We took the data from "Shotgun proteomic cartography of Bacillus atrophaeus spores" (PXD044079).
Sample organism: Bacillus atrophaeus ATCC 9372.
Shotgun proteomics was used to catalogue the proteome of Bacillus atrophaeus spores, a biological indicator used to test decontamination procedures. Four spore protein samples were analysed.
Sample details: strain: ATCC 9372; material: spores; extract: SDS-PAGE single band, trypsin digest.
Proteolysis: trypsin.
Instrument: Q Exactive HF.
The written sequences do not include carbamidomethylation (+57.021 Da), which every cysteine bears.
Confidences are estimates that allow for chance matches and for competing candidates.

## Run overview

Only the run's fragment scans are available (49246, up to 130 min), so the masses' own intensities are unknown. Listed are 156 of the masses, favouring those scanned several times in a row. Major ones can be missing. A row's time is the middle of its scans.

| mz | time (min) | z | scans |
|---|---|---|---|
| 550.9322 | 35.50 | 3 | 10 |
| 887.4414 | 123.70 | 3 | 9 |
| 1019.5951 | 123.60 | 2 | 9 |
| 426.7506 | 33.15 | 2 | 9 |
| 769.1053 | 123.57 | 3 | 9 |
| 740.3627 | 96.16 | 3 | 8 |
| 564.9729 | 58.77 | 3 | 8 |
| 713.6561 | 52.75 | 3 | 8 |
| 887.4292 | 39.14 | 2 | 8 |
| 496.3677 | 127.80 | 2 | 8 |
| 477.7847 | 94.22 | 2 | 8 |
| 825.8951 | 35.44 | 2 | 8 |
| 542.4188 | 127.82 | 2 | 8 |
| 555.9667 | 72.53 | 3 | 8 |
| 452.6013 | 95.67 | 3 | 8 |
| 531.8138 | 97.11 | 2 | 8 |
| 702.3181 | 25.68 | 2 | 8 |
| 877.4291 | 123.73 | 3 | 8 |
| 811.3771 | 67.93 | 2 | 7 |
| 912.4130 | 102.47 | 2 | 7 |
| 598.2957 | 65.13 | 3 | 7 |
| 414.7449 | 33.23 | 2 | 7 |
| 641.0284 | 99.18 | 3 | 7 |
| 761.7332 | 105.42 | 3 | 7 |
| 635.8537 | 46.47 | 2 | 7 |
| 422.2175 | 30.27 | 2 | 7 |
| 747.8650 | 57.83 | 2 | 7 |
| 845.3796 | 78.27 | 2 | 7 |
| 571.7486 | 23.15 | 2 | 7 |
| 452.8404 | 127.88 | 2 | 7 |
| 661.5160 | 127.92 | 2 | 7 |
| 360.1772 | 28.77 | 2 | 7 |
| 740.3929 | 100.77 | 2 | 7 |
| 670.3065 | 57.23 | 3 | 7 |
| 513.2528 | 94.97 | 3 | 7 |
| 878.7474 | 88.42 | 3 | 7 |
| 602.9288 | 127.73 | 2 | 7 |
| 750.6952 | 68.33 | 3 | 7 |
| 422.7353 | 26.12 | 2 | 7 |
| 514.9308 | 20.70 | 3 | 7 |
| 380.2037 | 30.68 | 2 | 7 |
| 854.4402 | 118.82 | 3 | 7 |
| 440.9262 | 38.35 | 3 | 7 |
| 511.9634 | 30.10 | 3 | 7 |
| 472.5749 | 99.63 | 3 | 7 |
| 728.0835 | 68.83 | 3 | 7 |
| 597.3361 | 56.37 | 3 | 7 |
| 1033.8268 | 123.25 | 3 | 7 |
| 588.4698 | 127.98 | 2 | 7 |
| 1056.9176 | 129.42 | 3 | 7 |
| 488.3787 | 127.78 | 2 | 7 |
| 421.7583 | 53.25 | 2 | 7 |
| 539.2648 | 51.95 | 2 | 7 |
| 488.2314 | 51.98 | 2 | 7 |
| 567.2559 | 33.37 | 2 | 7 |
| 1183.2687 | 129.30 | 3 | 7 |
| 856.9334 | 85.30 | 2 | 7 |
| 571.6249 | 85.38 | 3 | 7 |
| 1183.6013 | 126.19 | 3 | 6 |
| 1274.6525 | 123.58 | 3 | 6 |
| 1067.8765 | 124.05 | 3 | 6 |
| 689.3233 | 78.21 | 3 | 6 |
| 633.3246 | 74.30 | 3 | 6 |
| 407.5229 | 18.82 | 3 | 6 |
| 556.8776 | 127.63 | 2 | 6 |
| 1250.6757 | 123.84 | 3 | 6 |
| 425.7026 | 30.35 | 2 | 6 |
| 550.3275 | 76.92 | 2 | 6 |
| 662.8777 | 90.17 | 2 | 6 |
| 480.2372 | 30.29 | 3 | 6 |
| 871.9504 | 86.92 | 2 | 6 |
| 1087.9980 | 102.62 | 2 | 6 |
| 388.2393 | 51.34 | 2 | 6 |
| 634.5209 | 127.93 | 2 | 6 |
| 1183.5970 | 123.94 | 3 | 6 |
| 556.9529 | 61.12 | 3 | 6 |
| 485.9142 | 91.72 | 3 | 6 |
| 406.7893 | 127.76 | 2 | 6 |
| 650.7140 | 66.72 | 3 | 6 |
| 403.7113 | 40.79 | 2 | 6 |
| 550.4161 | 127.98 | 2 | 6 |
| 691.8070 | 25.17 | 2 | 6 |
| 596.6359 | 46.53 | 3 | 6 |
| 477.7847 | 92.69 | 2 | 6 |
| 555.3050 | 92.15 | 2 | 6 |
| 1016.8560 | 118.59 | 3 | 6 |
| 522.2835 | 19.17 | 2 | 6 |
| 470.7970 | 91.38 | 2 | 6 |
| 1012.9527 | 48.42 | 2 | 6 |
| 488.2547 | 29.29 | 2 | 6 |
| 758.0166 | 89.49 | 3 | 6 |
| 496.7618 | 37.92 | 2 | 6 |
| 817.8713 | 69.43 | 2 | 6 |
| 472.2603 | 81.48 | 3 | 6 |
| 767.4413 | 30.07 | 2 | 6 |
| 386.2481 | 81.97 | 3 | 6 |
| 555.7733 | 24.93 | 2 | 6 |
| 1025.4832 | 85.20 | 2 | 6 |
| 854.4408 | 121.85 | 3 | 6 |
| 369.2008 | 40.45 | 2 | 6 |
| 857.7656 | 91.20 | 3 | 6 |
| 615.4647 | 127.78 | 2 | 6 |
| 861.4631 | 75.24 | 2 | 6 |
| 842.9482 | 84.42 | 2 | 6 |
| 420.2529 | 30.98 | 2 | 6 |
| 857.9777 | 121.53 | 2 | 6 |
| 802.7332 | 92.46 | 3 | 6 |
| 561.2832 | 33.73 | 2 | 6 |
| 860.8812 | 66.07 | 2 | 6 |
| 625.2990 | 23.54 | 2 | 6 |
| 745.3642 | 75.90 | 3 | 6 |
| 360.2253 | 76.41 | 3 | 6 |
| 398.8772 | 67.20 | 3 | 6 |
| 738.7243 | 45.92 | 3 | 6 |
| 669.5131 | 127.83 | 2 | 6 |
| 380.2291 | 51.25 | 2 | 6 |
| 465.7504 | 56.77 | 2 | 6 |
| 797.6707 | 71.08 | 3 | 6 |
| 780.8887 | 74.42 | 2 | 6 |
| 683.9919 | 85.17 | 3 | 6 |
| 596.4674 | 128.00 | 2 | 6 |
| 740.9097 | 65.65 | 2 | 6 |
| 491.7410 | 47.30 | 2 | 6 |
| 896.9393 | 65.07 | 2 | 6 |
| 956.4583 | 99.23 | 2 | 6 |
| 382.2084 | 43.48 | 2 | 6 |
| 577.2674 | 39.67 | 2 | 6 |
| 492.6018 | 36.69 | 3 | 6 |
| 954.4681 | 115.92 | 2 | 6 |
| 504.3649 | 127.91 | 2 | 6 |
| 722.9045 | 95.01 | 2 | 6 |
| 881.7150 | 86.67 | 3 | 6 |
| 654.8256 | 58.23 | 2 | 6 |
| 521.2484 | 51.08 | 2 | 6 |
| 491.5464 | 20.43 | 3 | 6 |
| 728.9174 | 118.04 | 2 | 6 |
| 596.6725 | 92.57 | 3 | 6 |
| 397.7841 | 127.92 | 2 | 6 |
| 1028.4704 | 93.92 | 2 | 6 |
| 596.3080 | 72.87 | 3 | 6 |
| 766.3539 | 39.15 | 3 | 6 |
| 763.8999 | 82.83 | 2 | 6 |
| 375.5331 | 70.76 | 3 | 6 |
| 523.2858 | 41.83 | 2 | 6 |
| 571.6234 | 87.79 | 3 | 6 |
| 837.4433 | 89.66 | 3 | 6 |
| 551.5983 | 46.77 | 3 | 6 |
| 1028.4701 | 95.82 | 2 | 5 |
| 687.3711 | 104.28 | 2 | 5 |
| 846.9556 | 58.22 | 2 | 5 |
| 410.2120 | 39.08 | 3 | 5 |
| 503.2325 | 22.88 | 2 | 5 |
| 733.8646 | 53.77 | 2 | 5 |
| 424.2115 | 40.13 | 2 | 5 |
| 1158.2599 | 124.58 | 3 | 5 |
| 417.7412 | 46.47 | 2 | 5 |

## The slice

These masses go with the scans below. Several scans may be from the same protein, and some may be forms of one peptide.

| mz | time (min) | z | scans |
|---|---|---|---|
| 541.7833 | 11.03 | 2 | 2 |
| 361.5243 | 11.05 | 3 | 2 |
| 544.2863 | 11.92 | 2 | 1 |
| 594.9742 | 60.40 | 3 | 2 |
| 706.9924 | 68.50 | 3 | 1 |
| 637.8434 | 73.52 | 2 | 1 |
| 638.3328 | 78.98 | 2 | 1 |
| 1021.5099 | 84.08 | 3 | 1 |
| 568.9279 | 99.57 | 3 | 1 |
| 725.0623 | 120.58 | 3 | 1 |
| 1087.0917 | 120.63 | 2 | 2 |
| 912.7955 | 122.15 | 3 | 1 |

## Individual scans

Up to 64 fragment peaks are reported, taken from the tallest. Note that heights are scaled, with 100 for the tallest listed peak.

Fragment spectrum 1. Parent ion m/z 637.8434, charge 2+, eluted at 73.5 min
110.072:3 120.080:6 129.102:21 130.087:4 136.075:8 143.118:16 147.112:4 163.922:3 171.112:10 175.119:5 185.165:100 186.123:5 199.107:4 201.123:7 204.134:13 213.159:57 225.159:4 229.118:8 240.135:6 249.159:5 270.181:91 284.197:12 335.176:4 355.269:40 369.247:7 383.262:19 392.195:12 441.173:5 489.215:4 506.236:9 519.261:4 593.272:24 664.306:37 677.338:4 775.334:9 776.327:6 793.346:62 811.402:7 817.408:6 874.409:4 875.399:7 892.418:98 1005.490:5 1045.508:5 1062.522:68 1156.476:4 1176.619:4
Possible peptides:
  VLGIVEASNGMGK	very strong, 99%
Marked peaks: 185.17 (a2) | 892.42 (y9) | 270.18 (b3) | 1062.52 (y11) | 793.35 (y8) | 213.16 (b2) | 355.27 (a4) | 664.31 (y7) | 593.27 (y6) | 129.10 (y1-H2O) | 383.26 (b4) | 143.12 (internal-LG-CO) | 204.13 (y2) | 284.20 (internal-LGI) | 392.20 (y4) | 171.11 (internal-LG) | 775.33 (y8-H2O) | 506.24 (y5) | 229.12 (internal-VE) | 875.40 (y9-NH3) | 201.12 (internal-VE-CO) | 776.33 (y8-NH3) | 186.12 (y2-H2O) | 335.18 (y3) | 130.09 (y1-NH3) | 147.11 (y1) | 874.41 (y9-H2O) | 489.22 (y5-NH3)

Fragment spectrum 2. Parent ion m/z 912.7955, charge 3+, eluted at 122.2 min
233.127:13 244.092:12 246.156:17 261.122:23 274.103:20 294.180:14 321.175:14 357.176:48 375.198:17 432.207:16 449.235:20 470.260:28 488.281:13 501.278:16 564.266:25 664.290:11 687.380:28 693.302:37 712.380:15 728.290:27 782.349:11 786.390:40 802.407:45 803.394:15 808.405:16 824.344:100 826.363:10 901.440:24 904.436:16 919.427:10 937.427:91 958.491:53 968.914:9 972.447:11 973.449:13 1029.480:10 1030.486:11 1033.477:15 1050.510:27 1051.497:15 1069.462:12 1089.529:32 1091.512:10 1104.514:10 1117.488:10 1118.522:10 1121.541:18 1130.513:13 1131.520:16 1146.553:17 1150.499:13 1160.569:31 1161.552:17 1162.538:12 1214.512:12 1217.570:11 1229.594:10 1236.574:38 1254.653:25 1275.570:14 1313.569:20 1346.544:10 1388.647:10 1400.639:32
Possible peptides:
  LDQILEGKLDEFVDALIMEDQSSK	very strong, 99%
Marked peaks: 824.34 (y7) | 937.43 (y8) | 357.18 (b3) | 1236.57 (y11) | 693.30 (y6) | 470.26 (b4) | 1050.51 (y9) | 564.27 (y5) | 1254.65 (b11) | 449.24 (y4) | 1121.54 (y10) | 808.41 (b14++) | 432.21 (y4-NH3) | 1033.48 (y9-NH3) | 712.38 (b6) | 321.18 (y3) | 244.09 (internal-DQ) | 1104.51 (y10-NH3)

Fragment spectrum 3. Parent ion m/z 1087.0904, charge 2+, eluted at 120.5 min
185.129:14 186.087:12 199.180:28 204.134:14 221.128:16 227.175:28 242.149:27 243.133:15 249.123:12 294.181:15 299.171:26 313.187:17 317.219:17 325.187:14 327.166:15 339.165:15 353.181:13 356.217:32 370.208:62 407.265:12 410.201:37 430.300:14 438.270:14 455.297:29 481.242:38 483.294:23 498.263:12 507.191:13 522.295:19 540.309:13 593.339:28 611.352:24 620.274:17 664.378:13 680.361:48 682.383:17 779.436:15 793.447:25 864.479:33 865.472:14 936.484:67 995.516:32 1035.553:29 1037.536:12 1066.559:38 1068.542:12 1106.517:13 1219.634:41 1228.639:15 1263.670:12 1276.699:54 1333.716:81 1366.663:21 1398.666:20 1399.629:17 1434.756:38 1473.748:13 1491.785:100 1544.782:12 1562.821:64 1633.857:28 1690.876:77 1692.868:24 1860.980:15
Possible peptides:
  ALQGLGAAGTGPIAMALSADLFK	very strong, 99%
Marked peaks: 1491.79 (y15) | 1333.72 (y13) | 1690.88 (y18) | 1562.82 (y16) | 370.21 (b4) | 1276.70 (y12) | 680.36 (y6) | 1434.76 (y14) | 1066.56 (y10) | 864.48 (y8) | 995.52 (y9) | 455.30 (a5) | 1633.86 (y17) | 242.15 (internal-LQ) | 299.17 (internal-LQG) | 793.45 (y7) | 611.35 (b7) | 483.29 (b5) | 522.30 (y4) | 313.19 (b3) | 682.38 (b8) | 294.18 (y2) | 1860.98 (y20) | 185.13 (b2) | 664.38 (b8-H2O) | 540.31 (b6) | 353.18 (b4-NH3) | 186.09 (internal-QG) | 407.27 (y3)
Likely co-fragmented peptide: TFACDWENIVPDMYILGK [z=2] - 204.13 (y2) | 249.12 (b2) | 317.22 (y3) | 430.30 (y4) | 936.48 (y8) | 1035.55 (y9)

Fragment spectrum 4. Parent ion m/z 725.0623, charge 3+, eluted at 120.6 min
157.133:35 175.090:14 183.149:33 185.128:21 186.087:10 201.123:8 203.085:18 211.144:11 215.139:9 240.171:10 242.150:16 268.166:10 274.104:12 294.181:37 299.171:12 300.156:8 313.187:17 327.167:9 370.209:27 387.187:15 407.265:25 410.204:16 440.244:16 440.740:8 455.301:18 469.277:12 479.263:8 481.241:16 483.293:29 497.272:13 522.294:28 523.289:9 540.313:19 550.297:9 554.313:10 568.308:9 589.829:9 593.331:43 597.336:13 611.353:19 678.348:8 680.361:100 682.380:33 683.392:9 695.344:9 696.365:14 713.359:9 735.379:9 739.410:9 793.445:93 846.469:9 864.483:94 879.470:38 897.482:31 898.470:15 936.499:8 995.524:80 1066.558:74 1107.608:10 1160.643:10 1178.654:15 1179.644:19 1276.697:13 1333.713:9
The same neutral mass as scan 3, in a different charge state and at about the same time. The peaks in common include that scan's y4, y6, y7, y8, y9, y10, y12 and y13.
Possible peptides:
  ALQGLGAAGTGPIAMALSADLFK	very strong, 99%
Marked peaks: 680.36 (y6) | 864.48 (y8) | 793.45 (y7) | 995.52 (y9) | 1066.56 (y10) | 593.33 (y5) | 879.47 (b11-H2O) | 294.18 (y2) | 157.13 (a2) | 183.15 (internal-PI-CO) | 897.48 (b11) | 483.29 (b5) | 522.29 (y4) | 370.21 (b4) | 407.27 (y3) | 185.13 (b2) | 1179.64 (y11) | 540.31 (b6) | 611.35 (b7) | 203.09 (internal-AM) | 455.30 (a5) | 313.19 (b3) | 242.15 (internal-LQ) | 387.19 (internal-LSAD) | 1178.65 (b14) | 175.09 (internal-AM-CO) | 1276.70 (y12) | 274.10 (internal-SAD) | 299.17 (internal-LQG) | 211.14 (internal-PI) | 186.09 (internal-QG) | 1160.64 (b14-H2O) | 268.17 (internal-GPI) | 1107.61 (b13) | 523.29 (b6-NH3) | 1333.71 (y13) | 846.47 (y8-H2O) | 739.41 (b9) | 300.16 (internal-ADL) | 201.12 (internal-LS)

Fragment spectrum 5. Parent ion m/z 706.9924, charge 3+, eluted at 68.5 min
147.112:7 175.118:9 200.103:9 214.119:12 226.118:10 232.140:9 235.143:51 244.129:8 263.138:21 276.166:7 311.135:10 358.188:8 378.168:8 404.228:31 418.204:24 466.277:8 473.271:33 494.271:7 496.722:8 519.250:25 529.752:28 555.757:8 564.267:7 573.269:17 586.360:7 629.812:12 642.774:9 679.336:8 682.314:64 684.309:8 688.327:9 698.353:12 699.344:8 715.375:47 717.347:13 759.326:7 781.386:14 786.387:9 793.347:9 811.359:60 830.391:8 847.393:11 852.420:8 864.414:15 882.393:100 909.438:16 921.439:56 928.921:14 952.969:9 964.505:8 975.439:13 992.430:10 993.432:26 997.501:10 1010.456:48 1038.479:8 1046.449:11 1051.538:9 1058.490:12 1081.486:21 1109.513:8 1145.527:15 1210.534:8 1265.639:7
Possible peptides:
  VYDKFQQEAQAEYDQTR	strong, 90%
Marked peaks: 882.39 (y7) | 682.31 (y5) | 811.36 (y6) | 235.14 (a2) | 1010.46 (y8) | 404.23 (y3) | 993.43 (y8-NH3) | 519.25 (y4) | 263.14 (b2) | 1081.49 (y9) | 909.44 (b7) | 781.39 (b6) | 928.92 (y15++) | 992.43 (y8-H2O) | 200.10 (internal-AQ) | 793.35 (y6-H2O) | 175.12 (y1) | 1210.53 (y10) | 1109.51 (b9) | 496.72 (y8-H2O++) | 378.17 (b3) | 244.13 (internal-DK) | 1038.48 (b8) | 276.17 (y2)
Likely co-fragmented peptide: GVLSHGFALDGEGR [z=2] - 232.14 (y2) | 418.20 (y4) | 494.27 (b5) | 717.35 (y7) | 864.41 (y8) | 921.44 (y9) | 997.50 (b10) | 1145.53 (y11)

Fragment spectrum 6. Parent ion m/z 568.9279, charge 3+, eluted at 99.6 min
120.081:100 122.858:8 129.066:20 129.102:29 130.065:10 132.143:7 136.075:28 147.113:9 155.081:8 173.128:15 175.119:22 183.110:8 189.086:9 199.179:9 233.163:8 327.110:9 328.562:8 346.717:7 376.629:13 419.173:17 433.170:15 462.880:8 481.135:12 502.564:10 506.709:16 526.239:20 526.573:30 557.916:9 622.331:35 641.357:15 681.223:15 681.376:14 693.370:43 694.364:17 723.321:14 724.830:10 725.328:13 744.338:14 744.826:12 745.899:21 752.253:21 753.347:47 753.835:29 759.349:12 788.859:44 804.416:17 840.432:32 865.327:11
Possible peptides:
  GAAGGEEAALFAGNLYR plus a calcium ion in place of two protons (+37.947 Da), site not determined	strong, 90%
Marked peaks: 120.08 (immonium F) | 753.35 (y14++) | 788.86 (y15++) | 693.37 (y6) | 622.33 (y5) | 840.43 (y7) | 526.57 (y15+++ isotope) | 136.08 (immonium Y) | 175.12 (y1) | 752.25 (b9) | 526.24 (y15+++) | 129.07 (b2) | 681.22 (b8) | 744.34 (y14-H2O++) | 725.33 (y13++ isotope) | 744.83 (y14-NH3++) | 481.14 (b6) | 865.33 (b10) | 724.83 (y13++) | 502.56 (y14+++)

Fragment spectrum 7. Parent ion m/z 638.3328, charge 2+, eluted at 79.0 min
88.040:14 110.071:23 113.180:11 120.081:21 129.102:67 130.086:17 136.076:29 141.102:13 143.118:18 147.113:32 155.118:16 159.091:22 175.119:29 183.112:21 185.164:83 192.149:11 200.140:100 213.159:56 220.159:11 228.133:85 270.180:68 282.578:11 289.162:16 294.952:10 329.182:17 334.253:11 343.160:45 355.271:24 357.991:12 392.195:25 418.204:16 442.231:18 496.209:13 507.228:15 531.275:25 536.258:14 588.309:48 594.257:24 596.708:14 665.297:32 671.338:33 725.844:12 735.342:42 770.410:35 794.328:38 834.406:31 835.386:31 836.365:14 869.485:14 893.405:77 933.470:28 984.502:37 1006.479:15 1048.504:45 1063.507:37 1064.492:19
Against scan 1, this peptide measures about 0.98 Da heavier. Shared peaks include that scan's b2, b3, y1 and y4. Moved by the same mass: scan 1's y5 to 507.23, y6 to 594.26, y7 to 665.30, y8 to 794.33, y9 to 893.41.
Possible peptides:
  VLGIVEASN(+0.98)GMGK	very strong, 98%
Marked peaks: 185.16 (a2) | 893.41 (y9) | 270.18 (b3) | 129.10 (y1-H2O) | 213.16 (b2) | 794.33 (y8) | 1063.51 (y11) | 665.30 (y7) | 147.11 (y1) | 392.20 (y4) | 594.26 (y6) | 130.09 (y1-NH3) | 1006.48 (y10) | 507.23 (y5)

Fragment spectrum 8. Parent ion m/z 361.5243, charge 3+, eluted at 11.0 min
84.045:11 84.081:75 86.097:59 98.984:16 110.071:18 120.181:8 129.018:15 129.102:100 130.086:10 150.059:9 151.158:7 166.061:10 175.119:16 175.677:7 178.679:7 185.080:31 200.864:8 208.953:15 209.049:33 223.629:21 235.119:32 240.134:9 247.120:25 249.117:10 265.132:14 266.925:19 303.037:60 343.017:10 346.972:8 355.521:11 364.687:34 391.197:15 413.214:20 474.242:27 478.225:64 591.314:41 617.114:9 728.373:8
Possible peptides:
  EKPHLSSER	very strong, 99%
Marked peaks: 84.08 (immonium K-NH3) | 478.23 (y4) | 86.10 (immonium L/I) | 591.31 (y5) | 364.69 (y6++) | 474.24 (b4-H2O) | 413.21 (y7++) | 110.07 (immonium H) | 175.12 (y1) | 391.20 (y3) | 84.05 (immonium E-H2O) | 355.52 (p-H2O+++) | 240.13 (b2-H2O) | 728.37 (y6)

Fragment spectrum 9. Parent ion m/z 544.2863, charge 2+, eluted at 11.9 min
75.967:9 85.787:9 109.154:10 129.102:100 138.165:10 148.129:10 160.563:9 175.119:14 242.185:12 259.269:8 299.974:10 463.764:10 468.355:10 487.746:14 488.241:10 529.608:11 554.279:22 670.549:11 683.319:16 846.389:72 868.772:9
Possible peptides:
  LKYENGAHR	very strong, 99%
Marked peaks: 846.39 (y7) | 554.28 (y5) | 683.32 (y6) | 175.12 (y1) | 487.75 (y8++) | 242.19 (b2)

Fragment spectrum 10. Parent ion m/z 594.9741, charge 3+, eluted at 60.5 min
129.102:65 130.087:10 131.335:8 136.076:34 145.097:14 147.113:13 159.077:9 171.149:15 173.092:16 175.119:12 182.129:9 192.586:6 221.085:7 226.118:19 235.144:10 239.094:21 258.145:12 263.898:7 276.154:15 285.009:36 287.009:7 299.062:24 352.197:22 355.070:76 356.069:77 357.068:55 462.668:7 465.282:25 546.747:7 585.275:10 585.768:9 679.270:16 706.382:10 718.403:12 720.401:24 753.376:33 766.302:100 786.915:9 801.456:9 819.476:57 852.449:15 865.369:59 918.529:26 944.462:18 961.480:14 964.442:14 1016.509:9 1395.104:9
Possible peptides:
  LTHLPTGVVVSCQDEK	very strong, 99%
Marked peaks: 766.30 (y6) | 129.10 (y1-H2O) | 865.37 (y7) | 819.48 (b8) | 918.53 (b9) | 465.28 (b4) | 720.40 (b7) | 352.20 (b3) | 679.27 (y5) | 276.15 (y2) | 964.44 (y8) | 147.11 (y1) | 258.15 (y2-H2O) | 130.09 (y1-NH3) | 801.46 (b8-H2O)

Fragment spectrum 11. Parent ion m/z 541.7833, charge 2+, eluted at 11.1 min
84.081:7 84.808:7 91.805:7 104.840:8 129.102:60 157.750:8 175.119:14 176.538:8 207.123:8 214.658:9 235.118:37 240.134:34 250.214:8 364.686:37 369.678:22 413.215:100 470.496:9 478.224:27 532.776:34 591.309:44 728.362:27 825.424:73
Same neutral mass as scan 8, at another charge and at about the same time. Recurring here: that scan's y1, y4, y5, y6, y6++ and y7++.
Possible peptides:
  EKPHLSSER	very strong, 99%
Marked peaks: 413.22 (y7++) | 825.42 (y7) | 591.31 (y5) | 235.12 (internal-PH) | 364.69 (y6++) | 532.78 (p-H2O++) | 240.13 (b2-H2O) | 728.36 (y6) | 478.22 (y4) | 175.12 (y1) | 207.12 (internal-PH-CO) | 84.08 (immonium K-NH3)

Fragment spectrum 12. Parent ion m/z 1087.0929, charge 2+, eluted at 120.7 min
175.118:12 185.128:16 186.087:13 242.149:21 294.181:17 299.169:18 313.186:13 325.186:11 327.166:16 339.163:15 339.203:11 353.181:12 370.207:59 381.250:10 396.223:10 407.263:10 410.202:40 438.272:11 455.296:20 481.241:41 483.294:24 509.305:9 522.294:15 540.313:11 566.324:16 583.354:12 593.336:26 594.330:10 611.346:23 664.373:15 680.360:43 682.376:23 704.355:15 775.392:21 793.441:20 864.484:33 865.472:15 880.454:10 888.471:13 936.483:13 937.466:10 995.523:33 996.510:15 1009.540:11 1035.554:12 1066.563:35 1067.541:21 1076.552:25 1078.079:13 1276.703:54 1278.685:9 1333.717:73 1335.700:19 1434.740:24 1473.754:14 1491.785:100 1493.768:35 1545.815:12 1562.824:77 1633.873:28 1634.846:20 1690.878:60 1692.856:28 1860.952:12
The same precursor as scan 3 and at about the same time. The peaks in common include scan 3's y12, y13, y14, y15, y16, y17, y18 and y20.
Possible peptides:
  ALQGLGAAGTGPIAMALSADLFK	very strong, 99%
Marked peaks: 1491.79 (y15) | 1562.82 (y16) | 1333.72 (y13) | 1690.88 (y18) | 370.21 (b4) | 1276.70 (y12) | 680.36 (y6) | 1066.56 (y10) | 864.48 (y8) | 995.52 (y9) | 1633.87 (y17) | 593.34 (y5) | 483.29 (b5) | 1434.74 (y14) | 682.38 (b8) | 611.35 (b7) | 242.15 (internal-LQ) | 793.44 (y7) | 455.30 (a5) | 1634.85 (b19-NH3) | 299.17 (internal-LQG) | 294.18 (y2) | 185.13 (b2) | 522.29 (y4) | 664.37 (b8-H2O) | 1473.75 (y15-H2O) | 313.19 (b3) | 1078.08 (p-H2O++) | 186.09 (internal-QG) | 583.35 (a7) | 1860.95 (y20) | 1545.82 (y16-NH3) | 353.18 (b4-NH3) | 540.31 (b6) | 339.20 (internal-GPIA) | 407.26 (y3) | 880.45 (b11-NH3) | 594.33 (b7-NH3)

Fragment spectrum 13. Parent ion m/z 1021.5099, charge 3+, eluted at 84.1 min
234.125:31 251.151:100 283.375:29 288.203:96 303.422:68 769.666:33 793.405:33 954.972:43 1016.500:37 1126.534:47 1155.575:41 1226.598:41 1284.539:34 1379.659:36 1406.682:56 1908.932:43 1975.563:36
Possible peptides:
  IHTSTATVACLPEAEEVEVDIHEKDIR	weak, 60%
  another sequence or form	weak, 40%
Marked peaks: 251.15 (b2) | 288.20 (y2) | 1406.68 (y25++) | 1126.53 (y19++) | 1155.58 (b11) | 1226.60 (y21++) | 1379.66 (b25-NH3++) | 793.41 (b8-H2O)

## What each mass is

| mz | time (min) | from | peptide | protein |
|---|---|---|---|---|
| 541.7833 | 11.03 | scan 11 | EKPHLSSER | Efflux transporter (A0ABM5LUR3) |
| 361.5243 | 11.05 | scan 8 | EKPHLSSER | Efflux transporter (A0ABM5LUR3) |
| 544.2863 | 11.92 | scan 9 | LKYENGAHR | prfA |
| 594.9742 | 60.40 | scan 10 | LTHLPTGVVVSCQDEK | prfA |
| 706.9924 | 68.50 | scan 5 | VYDKFQQEAQAEYDQTR | prfA |
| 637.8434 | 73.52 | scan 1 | VLGIVEASNGMGK | Efflux transporter (A0ABM5LUR3) |
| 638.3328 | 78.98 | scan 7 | VLGIVEASN(+0.98)GMGK | Efflux transporter (A0ABM5LUR3) |
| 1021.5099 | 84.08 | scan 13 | IHTSTATVACLPEAEEVEVDIHEKDIR (uncertain) | prfA, if the peptide is right |
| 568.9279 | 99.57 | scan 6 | GAAGGEEAALFAGNLYR plus a calcium ion in place of two protons (+37.947 Da), site not determined | prfA |
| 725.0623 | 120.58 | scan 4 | ALQGLGAAGTGPIAMALSADLFK | Efflux transporter (A0ABM5LUR3) |
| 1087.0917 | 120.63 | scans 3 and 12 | ALQGLGAAGTGPIAMALSADLFK | Efflux transporter (A0ABM5LUR3) |
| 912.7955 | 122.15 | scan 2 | LDQILEGKLDEFVDALIMEDQSSK | prfA |

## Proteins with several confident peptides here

- Scans 1, 3, 4, 7, 8, 11 and 12: 3 peptides of Efflux transporter (BATR1942_03125, A0ABM5LUR3). These scans cover residues 107-129, 136-148 and 403-411 of its 418 residues.
- Scans 2, 5, 6, 9 and 10: 5 peptides of Peptide chain release factor 1 (prfA, A0ABM5M258). These scans cover residues 116-132, 174-182, 244-259, 276-292 and 327-350 of its 356 residues. Scan 13 may belong here too.